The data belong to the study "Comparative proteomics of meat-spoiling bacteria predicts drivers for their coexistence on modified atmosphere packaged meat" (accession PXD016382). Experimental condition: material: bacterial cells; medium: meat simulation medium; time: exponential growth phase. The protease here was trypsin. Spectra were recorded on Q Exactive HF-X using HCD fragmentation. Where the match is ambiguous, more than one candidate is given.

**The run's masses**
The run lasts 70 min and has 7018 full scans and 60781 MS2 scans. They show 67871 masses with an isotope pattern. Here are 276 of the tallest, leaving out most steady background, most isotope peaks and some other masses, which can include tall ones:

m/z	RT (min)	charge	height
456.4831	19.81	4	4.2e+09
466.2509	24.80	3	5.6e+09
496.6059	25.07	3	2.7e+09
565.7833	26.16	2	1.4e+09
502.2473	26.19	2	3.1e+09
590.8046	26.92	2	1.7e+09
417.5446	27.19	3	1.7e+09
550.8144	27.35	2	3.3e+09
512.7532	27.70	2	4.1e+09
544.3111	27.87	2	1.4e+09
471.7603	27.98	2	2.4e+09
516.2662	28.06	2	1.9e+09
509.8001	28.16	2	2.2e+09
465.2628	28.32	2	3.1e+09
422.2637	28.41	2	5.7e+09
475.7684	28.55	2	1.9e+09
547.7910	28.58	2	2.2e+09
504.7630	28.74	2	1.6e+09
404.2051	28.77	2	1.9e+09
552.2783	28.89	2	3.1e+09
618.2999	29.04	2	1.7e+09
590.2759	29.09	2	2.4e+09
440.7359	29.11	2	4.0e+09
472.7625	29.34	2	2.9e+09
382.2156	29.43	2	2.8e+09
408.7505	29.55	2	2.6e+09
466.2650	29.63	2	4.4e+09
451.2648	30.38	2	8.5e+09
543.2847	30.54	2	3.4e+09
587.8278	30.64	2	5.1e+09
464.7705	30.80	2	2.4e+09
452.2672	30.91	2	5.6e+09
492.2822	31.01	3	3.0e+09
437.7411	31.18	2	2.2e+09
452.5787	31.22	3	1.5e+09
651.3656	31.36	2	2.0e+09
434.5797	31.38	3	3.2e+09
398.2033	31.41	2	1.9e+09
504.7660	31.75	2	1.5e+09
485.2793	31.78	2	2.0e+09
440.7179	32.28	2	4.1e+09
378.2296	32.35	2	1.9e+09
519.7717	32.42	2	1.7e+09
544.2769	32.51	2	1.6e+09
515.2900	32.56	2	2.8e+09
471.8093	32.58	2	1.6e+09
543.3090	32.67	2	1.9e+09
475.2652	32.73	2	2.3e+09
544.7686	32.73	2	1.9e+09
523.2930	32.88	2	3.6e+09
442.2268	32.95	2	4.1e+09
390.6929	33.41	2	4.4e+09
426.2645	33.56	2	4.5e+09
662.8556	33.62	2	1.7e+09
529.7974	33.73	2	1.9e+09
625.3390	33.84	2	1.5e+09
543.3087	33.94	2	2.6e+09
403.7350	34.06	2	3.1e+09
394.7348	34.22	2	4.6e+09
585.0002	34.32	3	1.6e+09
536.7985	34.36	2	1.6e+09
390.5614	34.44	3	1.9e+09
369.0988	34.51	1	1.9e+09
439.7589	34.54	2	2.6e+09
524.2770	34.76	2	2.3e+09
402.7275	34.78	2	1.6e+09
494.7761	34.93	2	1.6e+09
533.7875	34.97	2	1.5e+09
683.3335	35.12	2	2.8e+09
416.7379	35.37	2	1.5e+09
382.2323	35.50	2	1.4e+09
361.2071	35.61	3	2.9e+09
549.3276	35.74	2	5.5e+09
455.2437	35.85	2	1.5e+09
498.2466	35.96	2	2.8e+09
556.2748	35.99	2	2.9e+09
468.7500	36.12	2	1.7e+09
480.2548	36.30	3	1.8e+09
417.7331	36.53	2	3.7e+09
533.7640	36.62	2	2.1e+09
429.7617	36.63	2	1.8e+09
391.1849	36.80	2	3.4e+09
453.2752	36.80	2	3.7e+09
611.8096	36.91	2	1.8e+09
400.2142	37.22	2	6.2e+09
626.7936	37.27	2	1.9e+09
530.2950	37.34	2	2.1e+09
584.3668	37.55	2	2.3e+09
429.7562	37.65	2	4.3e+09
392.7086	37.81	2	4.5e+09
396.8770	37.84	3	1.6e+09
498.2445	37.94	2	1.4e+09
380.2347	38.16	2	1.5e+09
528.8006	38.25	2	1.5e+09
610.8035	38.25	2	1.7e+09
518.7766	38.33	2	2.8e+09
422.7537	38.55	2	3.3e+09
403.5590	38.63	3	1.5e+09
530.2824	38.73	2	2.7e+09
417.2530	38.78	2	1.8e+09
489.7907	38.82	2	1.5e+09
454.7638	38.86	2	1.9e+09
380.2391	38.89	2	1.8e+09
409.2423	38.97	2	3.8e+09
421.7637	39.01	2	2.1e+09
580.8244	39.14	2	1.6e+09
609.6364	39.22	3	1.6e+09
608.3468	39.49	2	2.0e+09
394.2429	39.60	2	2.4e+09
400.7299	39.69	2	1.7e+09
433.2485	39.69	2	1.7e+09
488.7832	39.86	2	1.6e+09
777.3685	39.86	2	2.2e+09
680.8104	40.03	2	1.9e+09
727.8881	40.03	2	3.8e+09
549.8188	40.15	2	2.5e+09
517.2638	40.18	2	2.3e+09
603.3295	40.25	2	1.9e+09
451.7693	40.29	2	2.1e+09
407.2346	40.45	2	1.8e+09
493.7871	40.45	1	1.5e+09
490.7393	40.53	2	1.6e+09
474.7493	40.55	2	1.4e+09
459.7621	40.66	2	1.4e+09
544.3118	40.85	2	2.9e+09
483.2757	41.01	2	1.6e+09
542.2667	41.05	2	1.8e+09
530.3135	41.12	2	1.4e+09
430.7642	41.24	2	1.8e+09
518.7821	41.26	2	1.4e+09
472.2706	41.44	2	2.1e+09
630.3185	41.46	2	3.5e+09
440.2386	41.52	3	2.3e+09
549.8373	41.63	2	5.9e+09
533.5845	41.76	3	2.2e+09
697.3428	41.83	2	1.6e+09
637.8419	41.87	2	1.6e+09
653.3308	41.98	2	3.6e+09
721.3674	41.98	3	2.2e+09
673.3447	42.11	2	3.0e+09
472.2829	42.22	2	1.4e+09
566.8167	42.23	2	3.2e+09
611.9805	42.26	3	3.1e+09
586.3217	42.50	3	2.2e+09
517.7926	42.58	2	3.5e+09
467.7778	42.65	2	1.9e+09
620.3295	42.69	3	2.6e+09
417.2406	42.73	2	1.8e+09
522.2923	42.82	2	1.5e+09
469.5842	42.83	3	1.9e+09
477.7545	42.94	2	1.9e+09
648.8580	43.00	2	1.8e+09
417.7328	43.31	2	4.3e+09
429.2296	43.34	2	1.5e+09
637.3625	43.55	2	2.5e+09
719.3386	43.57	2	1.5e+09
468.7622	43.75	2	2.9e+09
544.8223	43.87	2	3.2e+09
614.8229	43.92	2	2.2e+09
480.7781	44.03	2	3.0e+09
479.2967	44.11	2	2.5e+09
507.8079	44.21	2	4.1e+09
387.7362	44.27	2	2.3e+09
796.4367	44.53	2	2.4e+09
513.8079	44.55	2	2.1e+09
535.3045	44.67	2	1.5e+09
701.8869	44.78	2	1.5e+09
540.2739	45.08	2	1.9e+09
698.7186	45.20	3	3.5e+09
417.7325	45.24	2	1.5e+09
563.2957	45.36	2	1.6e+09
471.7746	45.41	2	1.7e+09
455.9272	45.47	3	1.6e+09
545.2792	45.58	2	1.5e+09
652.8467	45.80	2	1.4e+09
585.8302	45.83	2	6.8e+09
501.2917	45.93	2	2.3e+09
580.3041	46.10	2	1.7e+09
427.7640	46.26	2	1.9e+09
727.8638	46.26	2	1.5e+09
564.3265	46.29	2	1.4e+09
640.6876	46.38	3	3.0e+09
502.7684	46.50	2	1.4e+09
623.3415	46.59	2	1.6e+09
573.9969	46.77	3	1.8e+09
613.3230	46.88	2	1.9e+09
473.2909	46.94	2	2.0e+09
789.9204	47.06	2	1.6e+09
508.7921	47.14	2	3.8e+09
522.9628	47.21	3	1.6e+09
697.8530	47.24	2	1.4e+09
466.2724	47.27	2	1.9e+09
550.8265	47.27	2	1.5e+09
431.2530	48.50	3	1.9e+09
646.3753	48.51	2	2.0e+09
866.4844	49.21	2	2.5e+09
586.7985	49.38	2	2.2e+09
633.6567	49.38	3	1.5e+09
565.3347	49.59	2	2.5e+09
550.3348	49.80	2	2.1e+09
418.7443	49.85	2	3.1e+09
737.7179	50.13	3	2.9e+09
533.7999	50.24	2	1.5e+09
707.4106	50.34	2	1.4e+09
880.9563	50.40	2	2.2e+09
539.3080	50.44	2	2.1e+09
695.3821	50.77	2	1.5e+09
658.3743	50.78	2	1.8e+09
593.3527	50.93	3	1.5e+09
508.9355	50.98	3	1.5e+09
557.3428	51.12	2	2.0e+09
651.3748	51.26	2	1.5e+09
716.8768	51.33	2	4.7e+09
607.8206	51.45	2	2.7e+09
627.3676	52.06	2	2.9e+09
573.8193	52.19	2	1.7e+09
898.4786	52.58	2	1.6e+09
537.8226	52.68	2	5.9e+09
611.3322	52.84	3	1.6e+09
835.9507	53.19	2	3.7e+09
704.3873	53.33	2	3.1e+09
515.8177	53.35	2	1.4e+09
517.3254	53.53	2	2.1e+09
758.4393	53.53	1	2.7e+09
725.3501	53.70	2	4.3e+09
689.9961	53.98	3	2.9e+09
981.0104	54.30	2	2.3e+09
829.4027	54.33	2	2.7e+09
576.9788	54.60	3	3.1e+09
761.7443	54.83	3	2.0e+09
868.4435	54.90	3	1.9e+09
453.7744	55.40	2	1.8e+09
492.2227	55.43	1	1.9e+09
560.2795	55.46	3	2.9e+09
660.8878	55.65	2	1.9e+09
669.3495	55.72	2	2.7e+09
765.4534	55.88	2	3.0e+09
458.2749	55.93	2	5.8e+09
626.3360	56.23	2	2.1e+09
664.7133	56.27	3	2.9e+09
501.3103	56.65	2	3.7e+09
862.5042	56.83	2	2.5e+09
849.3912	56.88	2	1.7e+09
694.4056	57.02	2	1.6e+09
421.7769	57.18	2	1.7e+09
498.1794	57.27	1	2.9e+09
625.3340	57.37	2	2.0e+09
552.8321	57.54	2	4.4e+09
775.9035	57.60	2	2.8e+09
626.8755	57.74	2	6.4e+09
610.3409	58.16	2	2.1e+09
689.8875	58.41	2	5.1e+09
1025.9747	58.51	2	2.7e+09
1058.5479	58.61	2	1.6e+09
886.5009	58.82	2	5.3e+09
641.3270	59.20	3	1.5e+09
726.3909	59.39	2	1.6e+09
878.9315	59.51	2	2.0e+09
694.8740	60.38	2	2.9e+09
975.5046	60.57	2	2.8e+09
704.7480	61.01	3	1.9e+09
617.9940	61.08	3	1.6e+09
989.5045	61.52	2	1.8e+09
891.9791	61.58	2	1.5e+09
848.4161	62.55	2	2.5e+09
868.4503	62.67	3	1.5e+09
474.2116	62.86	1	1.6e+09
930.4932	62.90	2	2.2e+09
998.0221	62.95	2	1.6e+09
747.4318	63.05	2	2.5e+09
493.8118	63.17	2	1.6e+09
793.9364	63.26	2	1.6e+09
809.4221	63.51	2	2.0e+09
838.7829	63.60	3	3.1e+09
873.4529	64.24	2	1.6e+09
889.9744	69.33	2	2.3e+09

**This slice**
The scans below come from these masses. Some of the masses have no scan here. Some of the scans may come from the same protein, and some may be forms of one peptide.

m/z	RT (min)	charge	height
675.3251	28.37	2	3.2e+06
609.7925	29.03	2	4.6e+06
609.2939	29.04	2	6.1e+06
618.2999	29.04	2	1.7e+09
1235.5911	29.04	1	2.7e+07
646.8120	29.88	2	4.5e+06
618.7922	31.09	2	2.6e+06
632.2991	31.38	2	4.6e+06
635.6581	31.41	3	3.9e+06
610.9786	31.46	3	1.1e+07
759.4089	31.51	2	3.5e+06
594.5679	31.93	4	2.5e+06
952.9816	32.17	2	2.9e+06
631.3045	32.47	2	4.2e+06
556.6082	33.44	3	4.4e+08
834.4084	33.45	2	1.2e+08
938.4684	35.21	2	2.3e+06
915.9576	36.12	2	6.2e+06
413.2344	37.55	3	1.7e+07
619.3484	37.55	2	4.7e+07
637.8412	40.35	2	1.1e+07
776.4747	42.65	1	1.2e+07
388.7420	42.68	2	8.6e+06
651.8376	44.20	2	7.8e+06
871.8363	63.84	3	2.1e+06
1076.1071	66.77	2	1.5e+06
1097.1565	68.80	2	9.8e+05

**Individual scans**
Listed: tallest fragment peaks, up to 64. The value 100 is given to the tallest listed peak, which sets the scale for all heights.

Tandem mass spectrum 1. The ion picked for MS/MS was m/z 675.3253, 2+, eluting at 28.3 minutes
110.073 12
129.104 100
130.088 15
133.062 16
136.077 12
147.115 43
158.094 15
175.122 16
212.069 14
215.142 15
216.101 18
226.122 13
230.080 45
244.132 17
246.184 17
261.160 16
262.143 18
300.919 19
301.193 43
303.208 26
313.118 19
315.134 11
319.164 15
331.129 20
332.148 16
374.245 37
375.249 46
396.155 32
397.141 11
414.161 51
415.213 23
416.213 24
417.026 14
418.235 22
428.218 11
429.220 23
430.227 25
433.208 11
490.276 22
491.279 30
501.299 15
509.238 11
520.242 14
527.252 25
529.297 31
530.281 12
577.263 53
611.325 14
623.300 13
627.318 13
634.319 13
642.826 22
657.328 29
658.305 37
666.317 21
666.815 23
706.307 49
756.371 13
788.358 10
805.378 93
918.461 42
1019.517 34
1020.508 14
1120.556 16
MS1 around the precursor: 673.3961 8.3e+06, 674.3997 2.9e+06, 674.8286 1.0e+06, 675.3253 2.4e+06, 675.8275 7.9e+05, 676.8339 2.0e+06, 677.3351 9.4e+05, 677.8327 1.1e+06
Possible identities:
- DNTTIVEGSGDKN (very strong, 99%)
Protein: Chaperonin GroEL (groL, A0AB35G257)
Marked peaks: {"133.062": "y1", "261.160": "y2", "433.208": "y4", "520.242": "y5", "577.263": "y6", "706.307": "y7", "805.378": "y8", "918.461": "y9", "1019.517": "y10", "1120.556": "y11", "230.080": "b2", "331.129": "b3", "244.132": "y2-NH3", "788.358": "y8-NH3", "212.069": "b2-H2O", "313.118": "b3-H2O", "527.252": "b5-H2O", "666.317": "parent-H2O^2", "666.815": "parent-H2O^2+i"}

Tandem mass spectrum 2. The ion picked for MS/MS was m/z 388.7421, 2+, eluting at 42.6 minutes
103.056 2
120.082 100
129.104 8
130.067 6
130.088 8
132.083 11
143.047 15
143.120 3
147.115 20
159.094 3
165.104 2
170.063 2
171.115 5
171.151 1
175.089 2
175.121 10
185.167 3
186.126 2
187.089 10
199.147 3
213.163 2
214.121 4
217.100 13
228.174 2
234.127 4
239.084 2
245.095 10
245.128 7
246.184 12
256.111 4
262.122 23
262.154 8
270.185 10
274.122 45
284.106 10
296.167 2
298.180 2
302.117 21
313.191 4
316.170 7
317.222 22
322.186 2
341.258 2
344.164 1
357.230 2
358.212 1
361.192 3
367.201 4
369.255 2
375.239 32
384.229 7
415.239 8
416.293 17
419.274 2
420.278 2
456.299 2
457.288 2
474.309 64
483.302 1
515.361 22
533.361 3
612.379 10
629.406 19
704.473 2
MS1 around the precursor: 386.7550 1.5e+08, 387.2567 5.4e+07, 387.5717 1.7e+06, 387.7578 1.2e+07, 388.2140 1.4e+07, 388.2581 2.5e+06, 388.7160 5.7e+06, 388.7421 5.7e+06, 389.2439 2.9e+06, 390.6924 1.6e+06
Possible identities:
- FNVVAVK (very strong, 99%)
Protein: Chaperonin GroEL (groL, A0AB35G257)
Marked peaks: {"147.115": "y1", "246.184": "y2", "317.222": "y3", "416.293": "y4", "515.361": "y5", "629.406": "y6", "262.122": "b2", "361.192": "b3", "129.104": "y1-H2O", "130.088": "y1-NH3", "228.174": "y2-H2O", "612.379": "y6-NH3", "245.095": "b2-NH3", "344.164": "b3-NH3", "234.127": "a2", "143.120": "int. VA-CO", "171.115": "int. VA", "171.151": "int. VV-CO", "186.126": "int. NV-CO", "199.147": "int. VV", "214.121": "int. NV", "270.185": "int. VVA", "313.191": "int. NVV", "369.255": "int. VVAV", "384.229": "int. NVVA", "120.082": "immonium F"}

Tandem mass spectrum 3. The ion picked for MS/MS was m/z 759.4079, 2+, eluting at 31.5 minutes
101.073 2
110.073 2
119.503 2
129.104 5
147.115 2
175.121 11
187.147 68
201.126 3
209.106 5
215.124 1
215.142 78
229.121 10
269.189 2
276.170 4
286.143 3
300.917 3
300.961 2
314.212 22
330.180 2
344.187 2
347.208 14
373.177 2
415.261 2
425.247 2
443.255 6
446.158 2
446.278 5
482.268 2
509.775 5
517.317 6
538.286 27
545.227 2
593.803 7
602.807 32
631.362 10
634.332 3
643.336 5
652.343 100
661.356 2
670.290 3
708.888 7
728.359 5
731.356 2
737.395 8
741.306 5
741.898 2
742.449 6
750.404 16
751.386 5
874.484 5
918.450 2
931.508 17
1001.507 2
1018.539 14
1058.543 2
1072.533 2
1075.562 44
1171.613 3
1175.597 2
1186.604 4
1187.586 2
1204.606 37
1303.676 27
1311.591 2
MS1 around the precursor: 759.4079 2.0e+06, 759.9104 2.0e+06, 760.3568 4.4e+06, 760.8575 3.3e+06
Possible identities:
- TIVEGSGDKNAVATR (very strong, 99%)
Protein: Chaperonin GroEL (groL, A0AB35G257)
Marked peaks: {"175.121": "y1", "276.170": "y2", "347.208": "y3", "446.278": "y4", "517.317": "y5", "631.362": "y6", "874.484": "y8", "931.508": "y9", "1018.539": "y10", "509.775": "y10^2", "1075.562": "y11", "538.286": "y11^2", "1204.606": "y12", "602.807": "y12^2", "1303.676": "y13", "652.343": "y13^2", "708.888": "y14^2", "215.142": "b2", "314.212": "b3", "443.255": "b4", "1001.507": "b10", "1072.533": "b11", "1171.613": "b12", "330.180": "y3-NH3", "1058.543": "y11-NH3", "1186.604": "y12-H2O", "1187.586": "y12-NH3", "593.803": "y12-H2O^2", "643.336": "y13-H2O^2", "425.247": "b4-H2O", "482.268": "b5-H2O", "187.147": "a2", "415.261": "a4", "750.404": "parent-H2O^2", "201.126": "int. VE-CO", "229.121": "int. VE", "286.143": "int. VEG", "373.177": "int. VEGS"}

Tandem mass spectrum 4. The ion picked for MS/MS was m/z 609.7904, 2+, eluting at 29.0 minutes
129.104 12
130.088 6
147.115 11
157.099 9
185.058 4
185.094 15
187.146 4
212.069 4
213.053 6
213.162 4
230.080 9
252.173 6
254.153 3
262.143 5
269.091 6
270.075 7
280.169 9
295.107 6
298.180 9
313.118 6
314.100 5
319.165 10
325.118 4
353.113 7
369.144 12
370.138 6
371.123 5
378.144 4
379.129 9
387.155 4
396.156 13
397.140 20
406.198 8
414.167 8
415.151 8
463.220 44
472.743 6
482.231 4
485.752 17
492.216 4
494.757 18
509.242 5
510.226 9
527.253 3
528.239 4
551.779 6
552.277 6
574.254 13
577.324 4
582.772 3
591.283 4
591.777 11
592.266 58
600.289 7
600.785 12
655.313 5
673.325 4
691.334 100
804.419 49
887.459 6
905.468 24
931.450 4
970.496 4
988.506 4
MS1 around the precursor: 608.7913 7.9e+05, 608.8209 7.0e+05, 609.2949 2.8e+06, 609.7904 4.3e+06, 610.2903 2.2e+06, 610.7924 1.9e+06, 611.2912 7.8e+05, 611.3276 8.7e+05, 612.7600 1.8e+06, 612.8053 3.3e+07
Possible identities:
- DN[Ammonia-loss]TTIVEGSGDK (very weak, 35%)
- something unlisted (moderate, 65%)
Protein: Chaperonin GroEL (groL, A0AB35G257), if the peptide is right
Marked peaks: {"147.115": "y1", "262.143": "y2", "319.165": "y3", "406.198": "y4", "463.220": "y5", "592.266": "y6", "691.334": "y7", "804.419": "y8", "905.468": "y9", "213.053": "b2", "314.100": "b3", "415.151": "b4", "528.239": "b5", "129.104": "y1-H2O", "130.088": "y1-NH3", "574.254": "y6-H2O", "673.325": "y7-H2O", "887.459": "y9-H2O", "988.506": "y10-H2O", "494.757": "y10-H2O^2", "397.140": "b4-H2O", "510.226": "b5-H2O", "185.058": "a2", "387.155": "a4", "600.785": "parent-H2O^2", "213.162": "int. IV"}

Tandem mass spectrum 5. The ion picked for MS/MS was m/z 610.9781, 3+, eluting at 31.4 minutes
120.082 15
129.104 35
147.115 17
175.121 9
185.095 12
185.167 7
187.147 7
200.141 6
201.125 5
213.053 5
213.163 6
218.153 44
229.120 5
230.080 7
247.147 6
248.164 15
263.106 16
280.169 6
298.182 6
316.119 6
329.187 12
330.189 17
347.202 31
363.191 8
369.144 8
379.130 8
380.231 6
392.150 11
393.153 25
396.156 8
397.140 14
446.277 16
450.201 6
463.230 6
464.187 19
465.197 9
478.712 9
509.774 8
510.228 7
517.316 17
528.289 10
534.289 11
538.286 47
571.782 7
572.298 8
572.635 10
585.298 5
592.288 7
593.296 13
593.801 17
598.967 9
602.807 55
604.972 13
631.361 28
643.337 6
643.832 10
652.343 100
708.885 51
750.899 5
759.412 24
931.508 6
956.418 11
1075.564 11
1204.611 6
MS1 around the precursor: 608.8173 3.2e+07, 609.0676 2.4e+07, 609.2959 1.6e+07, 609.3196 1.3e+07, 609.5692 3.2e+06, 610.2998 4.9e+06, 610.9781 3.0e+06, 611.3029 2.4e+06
Possible identities:
- DN[Ammonia-loss]TTIVEGSGDKNAVATR (very weak, 30%)
- something unlisted (moderate, 70%)
Protein: Chaperonin GroEL (groL, A0AB35G257), if the peptide is right
Marked peaks: {"175.121": "y1", "446.277": "y4", "517.316": "y5", "631.361": "y6", "380.231": "y7^2", "931.508": "y9", "509.774": "y10^2", "1075.564": "y11", "538.286": "y11^2", "1204.611": "y12", "602.807": "y12^2", "652.343": "y13^2", "708.885": "y14^2", "759.412": "y15^2", "572.635": "y17^3", "213.053": "b2", "593.801": "y12-H2O^2", "643.337": "y13-H2O^2", "643.832": "y13-NH3^2", "750.899": "y15-NH3^2", "397.140": "b4-H2O", "510.228": "b5-H2O", "604.972": "parent-H2O^3", "185.167": "int. IV-CO", "201.125": "int. VE-CO", "213.163": "int. IV", "229.120": "int. VE"}

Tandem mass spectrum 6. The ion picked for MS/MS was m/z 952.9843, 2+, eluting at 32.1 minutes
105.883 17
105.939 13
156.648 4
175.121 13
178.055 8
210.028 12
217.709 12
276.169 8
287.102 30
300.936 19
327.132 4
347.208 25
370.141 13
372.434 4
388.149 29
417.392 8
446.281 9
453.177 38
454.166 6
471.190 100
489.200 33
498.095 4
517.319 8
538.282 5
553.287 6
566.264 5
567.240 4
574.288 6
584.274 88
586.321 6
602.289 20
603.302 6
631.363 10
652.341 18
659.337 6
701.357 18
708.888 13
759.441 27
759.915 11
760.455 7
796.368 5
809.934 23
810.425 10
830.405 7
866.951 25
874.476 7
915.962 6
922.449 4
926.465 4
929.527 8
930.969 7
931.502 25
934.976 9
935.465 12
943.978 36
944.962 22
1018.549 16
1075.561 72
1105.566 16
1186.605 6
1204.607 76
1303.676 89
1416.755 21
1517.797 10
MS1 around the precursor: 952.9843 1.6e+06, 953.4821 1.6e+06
Relative to scan 3, the neutral mass is about 387.15 Da heavier. Recurring here: that scan's y9, y10, y11, y11^2, y12, y13, y13^2 and y14^2. Moved by the same mass: scan 3's b2 to 602.289 (b5 here), b3 to 701.357 (b6 here), b4 to 830.405 (b7 here).
Possible identities:
- [Carbamidomethyl]-DNTTIVEGSGDKNAVATR (strong, 85%)
- something unlisted (very weak, 15%)
Protein: Chaperonin GroEL (groL, A0AB35G257)
Marked peaks: {"175.121": "y1", "276.169": "y2", "347.208": "y3", "446.281": "y4", "517.319": "y5", "631.363": "y6", "759.441": "y7", "874.476": "y8", "931.502": "y9", "1018.549": "y10", "1075.561": "y11", "538.282": "y11^2", "1204.607": "y12", "1303.676": "y13", "652.341": "y13^2", "1416.755": "y14", "708.888": "y14^2", "1517.797": "y15", "809.934": "y16^2", "866.951": "y17^2", "287.102": "b2", "388.149": "b3", "489.200": "b4", "602.289": "b5", "701.357": "b6", "830.405": "b7", "1186.605": "y12-H2O", "370.141": "b3-H2O", "471.190": "b4-H2O", "584.274": "b5-H2O", "574.288": "a5", "943.978": "parent-H2O^2"}

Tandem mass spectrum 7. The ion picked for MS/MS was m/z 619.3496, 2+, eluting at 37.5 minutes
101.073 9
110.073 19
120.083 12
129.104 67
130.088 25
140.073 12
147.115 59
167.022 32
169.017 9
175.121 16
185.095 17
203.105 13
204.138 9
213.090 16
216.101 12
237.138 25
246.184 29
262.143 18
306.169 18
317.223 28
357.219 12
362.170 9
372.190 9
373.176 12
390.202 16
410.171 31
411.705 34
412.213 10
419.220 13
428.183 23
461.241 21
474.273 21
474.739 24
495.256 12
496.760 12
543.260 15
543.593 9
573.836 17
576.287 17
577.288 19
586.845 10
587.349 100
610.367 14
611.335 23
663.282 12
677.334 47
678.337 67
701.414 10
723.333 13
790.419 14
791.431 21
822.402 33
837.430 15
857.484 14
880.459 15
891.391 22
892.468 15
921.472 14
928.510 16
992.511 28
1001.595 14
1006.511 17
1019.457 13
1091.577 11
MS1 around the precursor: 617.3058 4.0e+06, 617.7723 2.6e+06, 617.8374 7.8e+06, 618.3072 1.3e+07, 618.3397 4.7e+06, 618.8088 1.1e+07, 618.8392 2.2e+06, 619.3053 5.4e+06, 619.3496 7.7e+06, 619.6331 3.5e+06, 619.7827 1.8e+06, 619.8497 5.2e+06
Compared with scan 2, this peptide measures about 461.22 Da heavier. Shared peaks include scan 2's y1, y2 and y3. Shifted by that mass: scan 2's b2 to 723.333 (b6 here), b3 to 822.402 (b7 here).
Possible identities:
- M[Oxidation]RGTFNVVAVK (very strong, 98%)
Protein: Chaperonin GroEL (groL, A0AB35G257)
Marked peaks: {"147.115": "y1", "246.184": "y2", "317.223": "y3", "723.333": "b6", "362.170": "b6^2", "822.402": "b7", "411.705": "b7^2", "921.472": "b8", "461.241": "b8^2", "992.511": "b9", "496.760": "b9^2", "1091.577": "b10", "129.104": "y1-H2O", "130.088": "y1-NH3", "928.510": "b9-CH4SO", "587.349": "parent-CH4SO^2", "120.083": "immonium F"}
Further peaks fit a co-eluting peptide: ETNTITWQDK [z=2] - y2 262.143, y3 390.202, y4 576.287, y5 677.334, y6 790.419

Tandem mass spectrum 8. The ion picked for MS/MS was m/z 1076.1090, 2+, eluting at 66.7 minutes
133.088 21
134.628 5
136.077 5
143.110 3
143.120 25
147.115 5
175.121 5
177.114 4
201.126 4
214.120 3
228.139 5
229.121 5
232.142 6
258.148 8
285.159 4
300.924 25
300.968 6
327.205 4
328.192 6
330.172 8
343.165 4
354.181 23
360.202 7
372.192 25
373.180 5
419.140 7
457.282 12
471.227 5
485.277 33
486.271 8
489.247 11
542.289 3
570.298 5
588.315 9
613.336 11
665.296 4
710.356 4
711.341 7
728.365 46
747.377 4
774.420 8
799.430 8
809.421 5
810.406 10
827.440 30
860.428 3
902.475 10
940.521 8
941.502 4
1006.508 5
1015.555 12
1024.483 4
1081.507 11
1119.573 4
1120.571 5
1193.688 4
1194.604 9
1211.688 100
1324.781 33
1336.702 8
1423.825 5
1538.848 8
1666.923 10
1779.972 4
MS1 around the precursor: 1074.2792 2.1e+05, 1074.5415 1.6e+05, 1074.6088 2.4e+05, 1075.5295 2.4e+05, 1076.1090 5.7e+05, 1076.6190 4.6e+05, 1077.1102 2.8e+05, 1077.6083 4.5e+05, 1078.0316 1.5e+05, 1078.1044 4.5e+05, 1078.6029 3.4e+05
Possible identities:
- [Carbamidomethyl]-ISNIQDVLPVLQSVVEQGR (weak, 60%)
- something unlisted (weak, 40%)
Protein: Chaperonin GroEL (groL, A0AB35G257), if the peptide is right
Marked peaks: {"175.121": "y1", "232.142": "y2", "360.202": "y3", "489.247": "y4", "588.315": "y5", "774.420": "y7", "902.475": "y8", "1015.555": "y9", "1211.688": "y11", "1324.781": "y12", "1423.825": "y13", "1666.923": "y15", "258.148": "b2", "372.192": "b3", "485.277": "b4", "613.336": "b5", "728.365": "b6", "827.440": "b7", "940.521": "b8", "570.298": "y5-H2O", "1193.688": "y11-H2O", "354.181": "b3-H2O", "710.356": "b6-H2O", "711.341": "b6-NH3", "809.421": "b7-H2O", "810.406": "b7-NH3", "143.120": "a1", "457.282": "a4", "201.126": "int. VE-CO", "229.121": "int. VE", "328.192": "int. DVL", "343.165": "int. QDV", "471.227": "int. NIQD"}

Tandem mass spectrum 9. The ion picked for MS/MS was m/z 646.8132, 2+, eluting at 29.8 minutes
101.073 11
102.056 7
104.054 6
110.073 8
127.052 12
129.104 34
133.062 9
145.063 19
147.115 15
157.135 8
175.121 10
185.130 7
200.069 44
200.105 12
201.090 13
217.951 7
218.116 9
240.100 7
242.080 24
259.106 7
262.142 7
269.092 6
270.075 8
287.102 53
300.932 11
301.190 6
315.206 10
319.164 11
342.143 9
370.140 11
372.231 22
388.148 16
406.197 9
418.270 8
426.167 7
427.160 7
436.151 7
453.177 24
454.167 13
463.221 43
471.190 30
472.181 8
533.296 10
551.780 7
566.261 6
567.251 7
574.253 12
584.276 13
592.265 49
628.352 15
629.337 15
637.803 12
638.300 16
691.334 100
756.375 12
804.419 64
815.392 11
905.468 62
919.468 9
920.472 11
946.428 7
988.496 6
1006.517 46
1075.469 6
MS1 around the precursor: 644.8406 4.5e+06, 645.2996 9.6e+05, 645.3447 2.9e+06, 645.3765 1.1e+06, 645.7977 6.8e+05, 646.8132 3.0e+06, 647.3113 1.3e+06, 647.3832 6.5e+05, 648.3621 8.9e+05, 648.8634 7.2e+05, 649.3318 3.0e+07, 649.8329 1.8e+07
Relative to scan 6, the neutral mass is about 612.34 Da lighter. Recurring here: scan 6's b2 and b3. Moved by the same mass: scan 6's y8 to 262.142 (y2 here), y9 to 319.164 (y3 here), y10 to 406.197 (y4 here), y11 to 463.221 (y5 here), y12 to 592.265 (y6 here).
Possible identities:
- [Carbamidomethyl]-DNTTIVEGSGDK (weak, 55%)
- D[Carbamidomethyl]NTTIVEGSGDK (very weak, 15%)
- something unlisted (very weak, 30%)
The doubt is over which residue is modified.
Protein: Chaperonin GroEL (groL, A0AB35G257), if the peptide is right
Marked peaks (first sequence): {"147.115": "y1", "262.142": "y2", "319.164": "y3", "406.197": "y4", "463.221": "y5", "592.265": "y6", "691.334": "y7", "804.419": "y8", "905.468": "y9", "1006.517": "y10", "287.102": "b2", "388.148": "b3", "129.104": "y1-H2O", "574.253": "y6-H2O", "551.780": "y11-H2O^2", "269.092": "b2-H2O", "270.075": "b2-NH3", "370.140": "b3-H2O", "471.190": "b4-H2O", "584.276": "b5-H2O", "145.063": "a1", "259.106": "a2", "637.803": "parent-H2O^2", "638.300": "parent-NH3^2", "102.056": "immonium E"}

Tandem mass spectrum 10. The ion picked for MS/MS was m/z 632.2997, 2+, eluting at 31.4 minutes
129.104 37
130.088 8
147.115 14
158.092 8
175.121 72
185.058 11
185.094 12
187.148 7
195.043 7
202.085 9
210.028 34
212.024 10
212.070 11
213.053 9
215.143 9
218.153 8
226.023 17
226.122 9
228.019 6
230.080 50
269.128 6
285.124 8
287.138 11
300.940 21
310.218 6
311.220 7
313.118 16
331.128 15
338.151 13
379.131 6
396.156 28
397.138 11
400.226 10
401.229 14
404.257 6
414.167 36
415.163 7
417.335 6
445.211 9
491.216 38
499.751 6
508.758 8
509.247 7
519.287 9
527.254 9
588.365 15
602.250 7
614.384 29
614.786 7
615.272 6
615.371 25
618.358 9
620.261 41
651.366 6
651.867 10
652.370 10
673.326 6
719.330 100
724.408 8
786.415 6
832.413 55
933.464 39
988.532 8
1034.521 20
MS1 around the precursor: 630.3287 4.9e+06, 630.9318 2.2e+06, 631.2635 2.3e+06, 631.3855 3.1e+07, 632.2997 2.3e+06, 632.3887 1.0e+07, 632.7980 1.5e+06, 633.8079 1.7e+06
Against scan 1, this peptide measures about 86.05 Da lighter. Shared peaks include scan 1's b2 and b3. Shifted by that mass: that scan's y6 to 491.216 (y5 here), y7 to 620.261 (y6 here), y8 to 719.330 (y7 here), y9 to 832.413 (y8 here), y10 to 933.464 (y9 here).
Possible identities:
- DNTTIVEGS[Formyl]GDK (strong, 85%)
- something unlisted (very weak, 15%)
Protein: Chaperonin GroEL (groL, A0AB35G257)
Marked peaks: {"147.115": "y1", "491.216": "y5", "620.261": "y6", "719.330": "y7", "832.413": "y8", "933.464": "y9", "1034.521": "y10", "230.080": "b2", "331.128": "b3", "129.104": "y1-H2O", "130.088": "y1-NH3", "602.250": "y6-H2O", "508.758": "y10-H2O^2", "509.247": "y10-NH3^2", "212.070": "b2-H2O", "213.053": "b2-NH3", "313.118": "b3-H2O", "414.167": "b4-H2O", "527.254": "b5-H2O", "202.085": "a2", "187.148": "int. TI-CO", "215.143": "int. TI"}

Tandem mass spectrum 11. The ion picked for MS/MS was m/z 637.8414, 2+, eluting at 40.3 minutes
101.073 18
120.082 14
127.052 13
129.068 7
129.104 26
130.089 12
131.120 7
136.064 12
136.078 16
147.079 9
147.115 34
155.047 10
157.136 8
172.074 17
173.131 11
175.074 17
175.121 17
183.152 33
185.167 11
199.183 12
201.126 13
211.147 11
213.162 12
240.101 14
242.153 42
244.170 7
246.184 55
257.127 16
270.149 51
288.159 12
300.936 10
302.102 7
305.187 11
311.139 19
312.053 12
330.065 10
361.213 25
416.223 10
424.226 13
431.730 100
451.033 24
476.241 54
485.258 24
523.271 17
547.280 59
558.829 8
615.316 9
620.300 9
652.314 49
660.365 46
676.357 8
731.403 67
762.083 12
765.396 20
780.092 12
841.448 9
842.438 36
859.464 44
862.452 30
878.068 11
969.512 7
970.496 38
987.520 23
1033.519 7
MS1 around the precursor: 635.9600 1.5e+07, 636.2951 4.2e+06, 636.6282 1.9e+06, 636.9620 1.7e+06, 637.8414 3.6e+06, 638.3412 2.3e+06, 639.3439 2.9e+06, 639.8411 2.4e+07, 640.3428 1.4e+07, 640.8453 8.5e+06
Possible identities:
- DVTIDQLGQASK (weak, 50%)
- something unlisted (weak, 50%)
Protein: Chaperonin GroEL (groL, A0AB35G257), if the peptide is right
Marked peaks: {"147.115": "y1", "305.187": "y3", "731.403": "y7", "842.438": "b8", "970.496": "b9", "129.104": "y1-H2O", "130.089": "y1-NH3", "416.223": "y4-NH3", "288.159": "a3", "101.073": "immonium Q"}

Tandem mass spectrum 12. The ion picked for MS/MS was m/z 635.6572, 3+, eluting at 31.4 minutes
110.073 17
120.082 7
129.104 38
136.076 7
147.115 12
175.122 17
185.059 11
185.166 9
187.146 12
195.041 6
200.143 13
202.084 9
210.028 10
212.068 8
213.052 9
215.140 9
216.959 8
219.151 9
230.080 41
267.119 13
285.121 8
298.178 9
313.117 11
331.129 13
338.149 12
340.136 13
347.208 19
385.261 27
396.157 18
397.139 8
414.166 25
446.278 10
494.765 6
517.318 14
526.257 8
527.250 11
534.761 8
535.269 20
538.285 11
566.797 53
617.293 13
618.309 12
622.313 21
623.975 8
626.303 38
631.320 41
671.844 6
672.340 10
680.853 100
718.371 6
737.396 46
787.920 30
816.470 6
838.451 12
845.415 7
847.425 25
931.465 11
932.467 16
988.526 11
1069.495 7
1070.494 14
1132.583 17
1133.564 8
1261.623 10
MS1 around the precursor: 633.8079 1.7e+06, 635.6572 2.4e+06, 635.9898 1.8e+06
Same neutral mass as scan 6, in a different charge state. A modification may sit on another residue here, which would move the fragments between the two sites. Recurring here: scan 6's y1, y3, y4 and y5.
Possible identities:
- DNTTIVEGSGDK[Carbamidomethyl]NAVATR (moderate, 70%)
- something unlisted (very weak, 30%)
Protein: Chaperonin GroEL (groL, A0AB35G257), if the peptide is right
Marked peaks: {"175.122": "y1", "347.208": "y3", "446.278": "y4", "517.318": "y5", "988.526": "y9", "494.765": "y9^2", "538.285": "y10^2", "1132.583": "y11", "566.797": "y11^2", "1261.623": "y12", "631.320": "y12^2", "680.853": "y13^2", "737.396": "y14^2", "787.920": "y15^2", "838.451": "y16^2", "230.080": "b2", "331.129": "b3", "622.313": "y12-H2O^2", "671.844": "y13-H2O^2", "672.340": "y13-NH3^2", "212.068": "b2-H2O", "213.052": "b2-NH3", "313.117": "b3-H2O", "414.166": "b4-H2O", "527.250": "b5-H2O", "202.084": "a2", "187.146": "int. TI-CO", "215.140": "int. TI"}

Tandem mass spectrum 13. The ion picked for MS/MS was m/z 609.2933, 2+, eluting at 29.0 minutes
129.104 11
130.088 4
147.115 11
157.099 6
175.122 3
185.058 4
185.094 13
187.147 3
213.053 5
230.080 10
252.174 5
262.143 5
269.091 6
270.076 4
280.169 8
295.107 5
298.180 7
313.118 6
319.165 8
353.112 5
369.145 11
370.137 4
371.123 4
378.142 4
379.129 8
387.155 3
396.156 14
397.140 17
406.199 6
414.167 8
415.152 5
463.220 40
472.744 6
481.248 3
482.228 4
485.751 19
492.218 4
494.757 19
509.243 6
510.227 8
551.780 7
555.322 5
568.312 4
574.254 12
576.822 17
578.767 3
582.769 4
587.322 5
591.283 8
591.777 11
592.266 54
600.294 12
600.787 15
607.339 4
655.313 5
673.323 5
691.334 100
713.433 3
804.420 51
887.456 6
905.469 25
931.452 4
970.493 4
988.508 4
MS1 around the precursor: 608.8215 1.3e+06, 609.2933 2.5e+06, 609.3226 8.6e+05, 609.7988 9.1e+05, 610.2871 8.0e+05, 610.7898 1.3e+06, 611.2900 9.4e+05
Against scan 10, the neutral mass is about 46.01 Da lighter. The peaks in common include scan 10's b2 and y1. Shifted by that mass: scan 10's y10 to 988.508.
Possible identities:
- DNT[Dehydrated]TIVEGSGDK (strong, 90%)
Protein: Chaperonin GroEL (groL, A0AB35G257)
Marked peaks: {"147.115": "y1", "262.143": "y2", "319.165": "y3", "406.199": "y4", "463.220": "y5", "592.266": "y6", "691.334": "y7", "804.420": "y8", "905.469": "y9", "988.508": "y10", "494.757": "y10^2", "551.780": "y11^2", "230.080": "b2", "313.118": "b3", "414.167": "b4", "129.104": "y1-H2O", "130.088": "y1-NH3", "574.254": "y6-H2O", "673.323": "y7-H2O", "887.456": "y9-H2O", "970.493": "y10-H2O", "485.751": "y10-H2O^2", "213.053": "b2-NH3", "295.107": "b3-H2O", "396.156": "b4-H2O", "397.140": "b4-NH3", "509.243": "b5-H2O", "510.227": "b5-NH3", "600.294": "parent-H2O^2", "600.787": "parent-NH3^2", "157.099": "int. T[Dehydrated]T-CO", "185.094": "int. T[Dehydrated]T", "280.169": "int. T[Dehydrated]TI-H2O", "298.180": "int. T[Dehydrated]TI"}

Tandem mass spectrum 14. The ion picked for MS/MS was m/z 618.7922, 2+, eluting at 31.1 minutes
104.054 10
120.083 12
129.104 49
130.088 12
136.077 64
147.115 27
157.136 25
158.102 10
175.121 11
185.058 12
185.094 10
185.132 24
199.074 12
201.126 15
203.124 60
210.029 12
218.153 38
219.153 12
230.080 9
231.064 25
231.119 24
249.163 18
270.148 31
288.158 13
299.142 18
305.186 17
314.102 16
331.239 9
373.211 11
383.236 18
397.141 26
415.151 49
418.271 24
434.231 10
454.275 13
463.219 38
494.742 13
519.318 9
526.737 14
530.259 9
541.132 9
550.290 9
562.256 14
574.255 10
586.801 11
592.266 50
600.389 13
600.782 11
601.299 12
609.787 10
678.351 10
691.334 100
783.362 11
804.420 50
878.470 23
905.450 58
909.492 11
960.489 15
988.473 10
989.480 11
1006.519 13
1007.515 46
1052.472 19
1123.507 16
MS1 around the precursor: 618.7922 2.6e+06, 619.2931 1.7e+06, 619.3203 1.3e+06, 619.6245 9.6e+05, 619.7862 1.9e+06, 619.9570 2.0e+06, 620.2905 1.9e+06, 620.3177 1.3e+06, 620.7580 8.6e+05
Compared with scan 13, the neutral mass is about 19.00 Da heavier. The peaks in common include scan 13's y1, y5, y6, y7 and y8.
Possible identities:
- DN[Deamidated]TTIVEGSGDK (very strong, 98%)
Protein: Chaperonin GroEL (groL, A0AB35G257)
Marked peaks: {"147.115": "y1", "463.219": "y5", "592.266": "y6", "691.334": "y7", "804.420": "y8", "1006.519": "y10", "231.064": "b2", "129.104": "y1-H2O", "130.088": "y1-NH3", "574.255": "y6-H2O", "989.480": "y10-NH3", "314.102": "b3-H2O", "415.151": "b4-H2O", "609.787": "parent-H2O^2"}

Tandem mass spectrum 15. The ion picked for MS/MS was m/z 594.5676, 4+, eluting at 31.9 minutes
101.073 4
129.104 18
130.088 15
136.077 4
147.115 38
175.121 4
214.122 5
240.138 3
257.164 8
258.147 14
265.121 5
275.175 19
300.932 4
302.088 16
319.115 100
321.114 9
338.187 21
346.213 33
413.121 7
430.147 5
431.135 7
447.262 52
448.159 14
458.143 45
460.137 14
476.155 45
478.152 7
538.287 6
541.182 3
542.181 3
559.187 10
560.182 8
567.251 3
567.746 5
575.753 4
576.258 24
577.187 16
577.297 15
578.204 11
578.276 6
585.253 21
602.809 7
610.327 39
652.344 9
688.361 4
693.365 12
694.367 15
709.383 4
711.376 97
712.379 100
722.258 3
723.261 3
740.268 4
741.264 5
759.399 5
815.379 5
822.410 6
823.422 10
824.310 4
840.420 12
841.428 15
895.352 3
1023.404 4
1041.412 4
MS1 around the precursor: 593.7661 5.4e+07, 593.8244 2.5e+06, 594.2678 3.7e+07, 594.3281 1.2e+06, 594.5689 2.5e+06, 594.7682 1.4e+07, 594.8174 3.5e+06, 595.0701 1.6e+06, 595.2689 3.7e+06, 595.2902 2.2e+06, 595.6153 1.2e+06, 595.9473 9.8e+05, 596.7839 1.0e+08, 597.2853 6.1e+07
Against scan 3, the neutral mass is about 857.44 Da heavier. Recurring here: scan 3's y1, y11^2, y12^2 and y13^2.
Possible identities:
- VNVSKDNTTIVEGSGDKNAVATR (strong, 90%)
Protein: Chaperonin GroEL (groL, A0AB35G257)
Marked peaks: {"175.121": "y1", "538.287": "y11^2", "602.809": "y12^2", "652.344": "y13^2", "688.361": "y20^3", "214.122": "b2"}

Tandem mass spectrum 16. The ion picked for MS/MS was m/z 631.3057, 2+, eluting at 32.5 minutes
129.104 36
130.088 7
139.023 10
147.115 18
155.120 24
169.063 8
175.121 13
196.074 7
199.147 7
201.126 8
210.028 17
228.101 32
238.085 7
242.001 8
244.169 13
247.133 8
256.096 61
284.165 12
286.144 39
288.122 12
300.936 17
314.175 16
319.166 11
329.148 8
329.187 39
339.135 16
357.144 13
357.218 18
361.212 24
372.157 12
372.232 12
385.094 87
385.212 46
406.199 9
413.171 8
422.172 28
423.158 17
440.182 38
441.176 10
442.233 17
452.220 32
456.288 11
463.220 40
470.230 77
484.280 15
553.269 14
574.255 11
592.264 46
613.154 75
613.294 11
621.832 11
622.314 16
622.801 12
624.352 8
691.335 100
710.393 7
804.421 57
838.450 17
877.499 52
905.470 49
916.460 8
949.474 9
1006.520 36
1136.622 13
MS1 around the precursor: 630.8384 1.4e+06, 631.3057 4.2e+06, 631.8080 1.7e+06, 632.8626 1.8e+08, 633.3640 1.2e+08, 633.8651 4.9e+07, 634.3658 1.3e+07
Relative to scan 14, this peptide measures about 25.03 Da heavier. The peaks in common include that scan's y1, y5, y6, y7, y8 and y10. Shifted by that mass: that scan's b2 to 256.096.
Possible identities:
- [Delta:H(2)C(2)]-DNTTIVEGSGDK (strong, 85%)
- something unlisted (very weak, 15%)
Protein: Chaperonin GroEL (groL, A0AB35G257)
Marked peaks: {"147.115": "y1", "319.166": "y3", "406.199": "y4", "463.220": "y5", "592.264": "y6", "691.335": "y7", "804.421": "y8", "905.470": "y9", "1006.520": "y10", "256.096": "b2", "357.144": "b3", "129.104": "y1-H2O", "130.088": "y1-NH3", "574.255": "y6-H2O", "288.122": "y6-NH3^2", "238.085": "b2-H2O", "339.135": "b3-H2O", "440.182": "b4-H2O", "553.269": "b5-H2O", "228.101": "a2", "329.148": "a3", "286.144": "int. VEG"}

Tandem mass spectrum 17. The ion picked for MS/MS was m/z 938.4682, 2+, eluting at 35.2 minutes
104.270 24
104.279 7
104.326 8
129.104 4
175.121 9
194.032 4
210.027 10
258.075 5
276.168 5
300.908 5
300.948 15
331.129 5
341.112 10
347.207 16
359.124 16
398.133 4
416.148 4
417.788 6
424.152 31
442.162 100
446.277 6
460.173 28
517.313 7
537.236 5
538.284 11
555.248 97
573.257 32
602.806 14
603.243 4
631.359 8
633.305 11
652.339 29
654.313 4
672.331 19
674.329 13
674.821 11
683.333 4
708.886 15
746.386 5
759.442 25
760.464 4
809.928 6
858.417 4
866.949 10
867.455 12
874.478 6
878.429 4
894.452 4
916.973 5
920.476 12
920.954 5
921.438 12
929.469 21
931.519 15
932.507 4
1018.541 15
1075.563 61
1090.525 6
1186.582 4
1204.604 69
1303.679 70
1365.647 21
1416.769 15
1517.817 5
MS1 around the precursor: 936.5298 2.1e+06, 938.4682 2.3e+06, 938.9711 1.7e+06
Against scan 6, this peptide measures about 29.03 Da lighter. Recurring here: scan 6's y12, y13, y13^2, y14, y14^2, y15, y16^2 and y17^2. Moved by the same mass: that scan's b2 to 258.075, b3 to 359.124, b4 to 460.173, b5 to 573.257, b6 to 672.331.
Possible identities:
- [Formyl]-DNTTIVEGSGDKNAVATR (strong, 90%)
Protein: Chaperonin GroEL (groL, A0AB35G257)
Marked peaks: {"175.121": "y1", "276.168": "y2", "347.207": "y3", "446.277": "y4", "517.313": "y5", "631.359": "y6", "874.478": "y8", "931.519": "y9", "1018.541": "y10", "1075.563": "y11", "538.284": "y11^2", "1204.604": "y12", "602.806": "y12^2", "1303.679": "y13", "652.339": "y13^2", "1416.769": "y14", "708.886": "y14^2", "1517.817": "y15", "809.928": "y16^2", "866.949": "y17^2", "258.075": "b2", "359.124": "b3", "460.173": "b4", "573.257": "b5", "672.331": "b6", "1186.582": "y12-H2O", "341.112": "b3-H2O", "442.162": "b4-H2O", "555.248": "b5-H2O", "654.313": "b6-H2O", "331.129": "a3", "929.469": "parent-H2O^2", "867.455": "y17^2+i"}

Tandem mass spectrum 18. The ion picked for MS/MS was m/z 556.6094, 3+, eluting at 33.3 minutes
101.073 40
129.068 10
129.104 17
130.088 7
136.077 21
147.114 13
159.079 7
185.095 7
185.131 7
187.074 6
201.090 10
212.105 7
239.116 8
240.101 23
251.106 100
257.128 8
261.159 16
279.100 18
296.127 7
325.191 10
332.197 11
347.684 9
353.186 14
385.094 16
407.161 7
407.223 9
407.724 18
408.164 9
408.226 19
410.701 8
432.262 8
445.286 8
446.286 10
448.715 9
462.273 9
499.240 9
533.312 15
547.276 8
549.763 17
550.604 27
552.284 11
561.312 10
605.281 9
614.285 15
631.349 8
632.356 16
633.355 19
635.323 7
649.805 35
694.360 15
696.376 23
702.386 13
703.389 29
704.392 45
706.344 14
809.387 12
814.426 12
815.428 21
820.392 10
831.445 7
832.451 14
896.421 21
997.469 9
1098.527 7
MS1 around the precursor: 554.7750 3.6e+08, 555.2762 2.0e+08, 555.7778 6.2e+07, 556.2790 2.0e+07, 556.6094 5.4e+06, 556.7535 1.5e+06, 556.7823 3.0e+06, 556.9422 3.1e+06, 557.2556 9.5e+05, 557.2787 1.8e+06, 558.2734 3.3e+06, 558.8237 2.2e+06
Possible identities:
- QQIAETTSDFDREK (very strong, 99%)
Protein: Chaperonin GroEL (groL, A0AB35G257)
Marked peaks: {"147.114": "y1", "432.262": "y3", "694.360": "y5", "347.684": "y5^2", "809.387": "y6", "896.421": "y7", "448.715": "y7^2", "997.469": "y8", "499.240": "y8^2", "1098.527": "y9", "549.763": "y9^2", "614.285": "y10^2", "649.805": "y11^2", "706.344": "y12^2", "257.128": "b2", "129.104": "y1-H2O", "130.088": "y1-NH3", "605.281": "y10-H2O^2", "239.116": "b2-H2O", "240.101": "b2-NH3", "353.186": "b3-NH3", "552.284": "b5-H2O", "101.073": "a1", "550.604": "parent-H2O^3"}

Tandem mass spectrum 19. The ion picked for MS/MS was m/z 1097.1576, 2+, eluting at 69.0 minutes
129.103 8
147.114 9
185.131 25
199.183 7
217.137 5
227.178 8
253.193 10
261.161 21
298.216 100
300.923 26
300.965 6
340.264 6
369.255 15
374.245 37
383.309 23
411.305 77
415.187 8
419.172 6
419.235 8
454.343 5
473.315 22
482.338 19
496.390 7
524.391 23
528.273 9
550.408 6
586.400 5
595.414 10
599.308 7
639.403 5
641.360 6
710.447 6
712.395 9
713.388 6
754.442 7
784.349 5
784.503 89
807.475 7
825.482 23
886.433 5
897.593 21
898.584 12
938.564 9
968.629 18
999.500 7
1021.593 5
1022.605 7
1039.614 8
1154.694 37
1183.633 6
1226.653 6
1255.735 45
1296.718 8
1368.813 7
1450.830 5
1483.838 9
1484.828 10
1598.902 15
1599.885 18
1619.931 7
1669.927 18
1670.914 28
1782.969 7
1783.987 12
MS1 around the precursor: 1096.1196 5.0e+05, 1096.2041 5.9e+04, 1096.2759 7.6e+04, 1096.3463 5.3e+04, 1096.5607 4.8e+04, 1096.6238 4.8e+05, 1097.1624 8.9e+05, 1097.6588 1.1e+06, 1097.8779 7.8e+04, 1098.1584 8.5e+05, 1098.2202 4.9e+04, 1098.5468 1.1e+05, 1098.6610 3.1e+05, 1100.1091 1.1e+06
Possible identities:
- ALLIIADDITGEALPTLVLNK (very strong, 99%)
Protein: Chaperonin GroEL (groL, A0AB35G257)
Marked peaks: {"147.114": "y1", "261.161": "y2", "374.245": "y3", "473.315": "y4", "586.400": "y5", "784.503": "y7", "897.593": "y8", "968.629": "y9", "1154.694": "y11", "1255.735": "y12", "1368.813": "y13", "1483.838": "y14", "1598.902": "y15", "1669.927": "y16", "185.131": "b2", "298.216": "b3", "411.305": "b4", "524.391": "b5", "595.414": "b6", "710.447": "b7", "825.482": "b8", "938.564": "b9", "1039.614": "b10", "1296.718": "b13", "129.103": "y1-H2O", "807.475": "b8-H2O", "1021.593": "b10-H2O", "383.309": "a4", "496.390": "a5", "199.183": "int. LL-CO", "227.178": "int. LL", "340.264": "int. LLI", "415.187": "int. IADD"}

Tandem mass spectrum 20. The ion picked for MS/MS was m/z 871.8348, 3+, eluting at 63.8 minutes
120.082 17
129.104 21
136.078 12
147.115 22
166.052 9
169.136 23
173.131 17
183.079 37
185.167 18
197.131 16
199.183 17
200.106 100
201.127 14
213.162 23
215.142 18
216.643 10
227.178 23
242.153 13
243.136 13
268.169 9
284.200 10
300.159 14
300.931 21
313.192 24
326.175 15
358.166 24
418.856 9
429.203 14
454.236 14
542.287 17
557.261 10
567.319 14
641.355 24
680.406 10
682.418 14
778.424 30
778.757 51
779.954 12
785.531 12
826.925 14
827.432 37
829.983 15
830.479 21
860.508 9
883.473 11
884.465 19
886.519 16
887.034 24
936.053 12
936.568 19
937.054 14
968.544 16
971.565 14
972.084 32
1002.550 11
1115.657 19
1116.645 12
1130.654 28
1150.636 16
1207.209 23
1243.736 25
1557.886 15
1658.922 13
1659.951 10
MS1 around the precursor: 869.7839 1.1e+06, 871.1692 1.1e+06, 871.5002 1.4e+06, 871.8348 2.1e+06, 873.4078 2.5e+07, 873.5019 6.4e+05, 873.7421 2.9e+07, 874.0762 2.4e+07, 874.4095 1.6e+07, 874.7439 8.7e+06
Possible identities: unknown

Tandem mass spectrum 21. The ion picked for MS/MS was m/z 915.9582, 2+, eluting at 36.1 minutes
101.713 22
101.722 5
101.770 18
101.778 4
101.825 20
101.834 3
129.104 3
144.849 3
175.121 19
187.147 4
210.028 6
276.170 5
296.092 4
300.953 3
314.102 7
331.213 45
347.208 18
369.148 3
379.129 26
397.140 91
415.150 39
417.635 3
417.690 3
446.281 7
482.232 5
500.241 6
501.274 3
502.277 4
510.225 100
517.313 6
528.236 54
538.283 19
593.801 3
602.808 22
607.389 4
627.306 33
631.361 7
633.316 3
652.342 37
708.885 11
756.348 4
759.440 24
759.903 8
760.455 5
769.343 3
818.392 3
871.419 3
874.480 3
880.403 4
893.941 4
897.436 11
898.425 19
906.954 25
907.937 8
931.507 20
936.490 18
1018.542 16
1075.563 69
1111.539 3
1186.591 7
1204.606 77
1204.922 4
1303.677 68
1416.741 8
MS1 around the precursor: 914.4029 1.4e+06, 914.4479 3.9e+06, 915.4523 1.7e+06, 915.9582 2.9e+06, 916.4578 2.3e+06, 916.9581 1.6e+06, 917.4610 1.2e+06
Against scan 17, this peptide measures about 45.02 Da lighter. Shared peaks include scan 17's y10, y11, y11^2, y12, y12^2, y13, y13^2 and y14^2. Shifted by that mass: scan 17's b3 to 314.102, b4 to 415.150, b5 to 528.236, b6 to 627.306.
Possible identities:
- DN[Ammonia-loss]TTIVEGSGDKNAVATR (moderate, 70%)
- something unlisted (very weak, 30%)
Protein: Chaperonin GroEL (groL, A0AB35G257), if the peptide is right
Marked peaks: {"175.121": "y1", "276.170": "y2", "347.208": "y3", "446.281": "y4", "517.313": "y5", "631.361": "y6", "874.480": "y8", "931.507": "y9", "1018.542": "y10", "1075.563": "y11", "538.283": "y11^2", "1204.606": "y12", "602.808": "y12^2", "1303.677": "y13", "652.342": "y13^2", "708.885": "y14^2", "314.102": "b3", "415.150": "b4", "528.236": "b5", "627.306": "b6", "756.348": "b7", "1186.591": "y12-H2O", "593.801": "y12-H2O^2", "296.092": "b3-H2O", "397.140": "b4-H2O", "510.225": "b5-H2O", "500.241": "a5", "906.954": "parent-H2O^2"}

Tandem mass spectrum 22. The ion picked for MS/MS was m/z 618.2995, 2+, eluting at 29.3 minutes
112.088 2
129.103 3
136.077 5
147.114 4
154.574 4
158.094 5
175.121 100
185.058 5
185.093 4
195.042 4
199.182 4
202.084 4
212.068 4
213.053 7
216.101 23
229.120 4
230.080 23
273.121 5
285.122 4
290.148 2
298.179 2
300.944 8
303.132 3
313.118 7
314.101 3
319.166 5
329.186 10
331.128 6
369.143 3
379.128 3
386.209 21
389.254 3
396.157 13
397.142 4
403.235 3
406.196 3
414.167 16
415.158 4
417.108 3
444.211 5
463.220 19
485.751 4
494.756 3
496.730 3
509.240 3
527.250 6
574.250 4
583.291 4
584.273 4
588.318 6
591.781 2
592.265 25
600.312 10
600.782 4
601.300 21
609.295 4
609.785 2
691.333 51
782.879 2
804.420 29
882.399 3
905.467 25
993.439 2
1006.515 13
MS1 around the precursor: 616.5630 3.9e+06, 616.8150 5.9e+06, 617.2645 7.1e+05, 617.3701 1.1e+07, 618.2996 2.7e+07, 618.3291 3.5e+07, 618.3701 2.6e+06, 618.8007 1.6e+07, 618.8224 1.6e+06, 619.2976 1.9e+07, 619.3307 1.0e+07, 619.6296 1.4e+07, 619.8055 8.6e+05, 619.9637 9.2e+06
Compared with scan 14, the neutral mass is about 0.99 Da lighter. The peaks in common include that scan's y1, y5, y6, y7, y8 and y10. Moved by the same mass: scan 14's b2 to 230.080.
Possible identities:
- DNTTIVEGSGDK (very strong, 99%)
Protein: Chaperonin GroEL (groL, A0AB35G257)
Marked peaks: {"147.114": "y1", "319.166": "y3", "406.196": "y4", "463.220": "y5", "592.265": "y6", "691.333": "y7", "804.420": "y8", "905.467": "y9", "1006.515": "y10", "230.080": "b2", "331.128": "b3", "129.103": "y1-H2O", "574.250": "y6-H2O", "494.756": "y10-H2O^2", "212.068": "b2-H2O", "213.053": "b2-NH3", "313.118": "b3-H2O", "314.101": "b3-NH3", "414.167": "b4-H2O", "527.250": "b5-H2O", "202.084": "a2", "303.132": "a3", "609.295": "parent-H2O^2", "609.785": "parent-NH3^2", "216.101": "int. NT", "229.120": "int. VE"}

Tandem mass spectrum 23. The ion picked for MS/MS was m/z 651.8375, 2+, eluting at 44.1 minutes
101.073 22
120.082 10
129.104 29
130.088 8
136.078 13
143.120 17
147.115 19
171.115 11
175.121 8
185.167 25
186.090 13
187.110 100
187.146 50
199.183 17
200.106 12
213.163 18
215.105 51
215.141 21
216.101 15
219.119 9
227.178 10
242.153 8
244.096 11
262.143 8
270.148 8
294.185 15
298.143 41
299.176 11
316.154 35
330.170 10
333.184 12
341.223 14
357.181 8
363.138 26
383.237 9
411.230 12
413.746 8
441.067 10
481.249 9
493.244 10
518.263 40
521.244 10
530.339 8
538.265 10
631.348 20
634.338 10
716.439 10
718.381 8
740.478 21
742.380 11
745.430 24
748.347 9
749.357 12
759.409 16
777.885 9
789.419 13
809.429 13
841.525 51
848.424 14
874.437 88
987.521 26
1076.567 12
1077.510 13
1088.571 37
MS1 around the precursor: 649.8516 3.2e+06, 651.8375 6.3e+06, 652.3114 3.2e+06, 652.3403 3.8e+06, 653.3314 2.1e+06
Possible identities:
- DVTIDQLGQAS[Formyl]K (strong, 90%)
Protein: Chaperonin GroEL (groL, A0AB35G257)
Marked peaks: {"147.115": "y1", "262.143": "y2", "333.184": "y3", "518.263": "y5", "631.348": "y6", "759.409": "y7", "874.437": "y8", "987.521": "y9", "1088.571": "y10", "215.105": "b2", "316.154": "b3", "129.104": "y1-H2O", "130.088": "y1-NH3", "742.380": "y7-NH3", "298.143": "b3-H2O", "411.230": "b4-H2O", "187.110": "a2", "143.120": "int. LG-CO", "171.115": "int. LG", "186.090": "int. GQ", "187.146": "int. TI-CO", "200.106": "int. QA", "215.141": "int. TI", "216.101": "int. DQ-CO", "242.153": "int. QL", "244.096": "int. DQ", "299.176": "int. QLG", "330.170": "int. TID", "357.181": "int. IDQ", "101.073": "immonium Q"}

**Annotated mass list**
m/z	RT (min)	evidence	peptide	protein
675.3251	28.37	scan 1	DNTTIVEGSGDKN	groL
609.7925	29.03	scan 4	DN[Ammonia-loss]TTIVEGSGDK (only a guess)	groL, if the peptide is right
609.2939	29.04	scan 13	DNT[Dehydrated]TIVEGSGDK	groL
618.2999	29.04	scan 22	DNTTIVEGSGDK	groL
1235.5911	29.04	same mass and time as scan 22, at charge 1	DNTTIVEGSGDK	groL
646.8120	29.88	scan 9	[Carbamidomethyl]-DNTTIVEGSGDK (uncertain)	groL, if the peptide is right
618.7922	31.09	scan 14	DN[Deamidated]TTIVEGSGDK	groL
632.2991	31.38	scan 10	DNTTIVEGS[Formyl]GDK	groL
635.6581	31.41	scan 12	DNTTIVEGSGDK[Carbamidomethyl]NAVATR (uncertain)	groL, if the peptide is right
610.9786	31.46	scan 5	DN[Ammonia-loss]TTIVEGSGDKNAVATR (only a guess)	groL, if the peptide is right
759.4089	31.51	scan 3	TIVEGSGDKNAVATR	groL
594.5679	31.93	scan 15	VNVSKDNTTIVEGSGDKNAVATR	groL
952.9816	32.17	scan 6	[Carbamidomethyl]-DNTTIVEGSGDKNAVATR	groL
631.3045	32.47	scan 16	[Delta:H(2)C(2)]-DNTTIVEGSGDK	groL
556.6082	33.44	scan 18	QQIAETTSDFDREK	groL
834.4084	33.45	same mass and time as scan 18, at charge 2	QQIAETTSDFDREK	groL
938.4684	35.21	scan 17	[Formyl]-DNTTIVEGSGDKNAVATR	groL
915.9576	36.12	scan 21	DN[Ammonia-loss]TTIVEGSGDKNAVATR (uncertain)	groL, if the peptide is right
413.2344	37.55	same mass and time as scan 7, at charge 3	M[Oxidation]RGTFNVVAVK	groL
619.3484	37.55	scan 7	M[Oxidation]RGTFNVVAVK	groL
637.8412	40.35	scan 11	DVTIDQLGQASK (uncertain)	groL, if the peptide is right
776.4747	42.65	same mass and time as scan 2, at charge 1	FNVVAVK	groL
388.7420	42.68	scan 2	FNVVAVK	groL
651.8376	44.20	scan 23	DVTIDQLGQAS[Formyl]K	groL
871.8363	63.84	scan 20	no label	-
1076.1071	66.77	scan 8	[Carbamidomethyl]-ISNIQDVLPVLQSVVEQGR (uncertain)	groL, if the peptide is right
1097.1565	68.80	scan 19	ALLIIADDITGEALPTLVLNK	groL

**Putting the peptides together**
- Scans 1, 2, 3, 6, 7, 10, 13, 14, 15, 16, 17, 18, 19, 22 and 23: 10 peptides of Chaperonin GroEL (groL, A0AB35G257). These scans cover residues 244-275, 309-343 and 349-362 of its 539 residues. Scans 4, 5, 8, 9, 11, 12 and 21 may belong here too.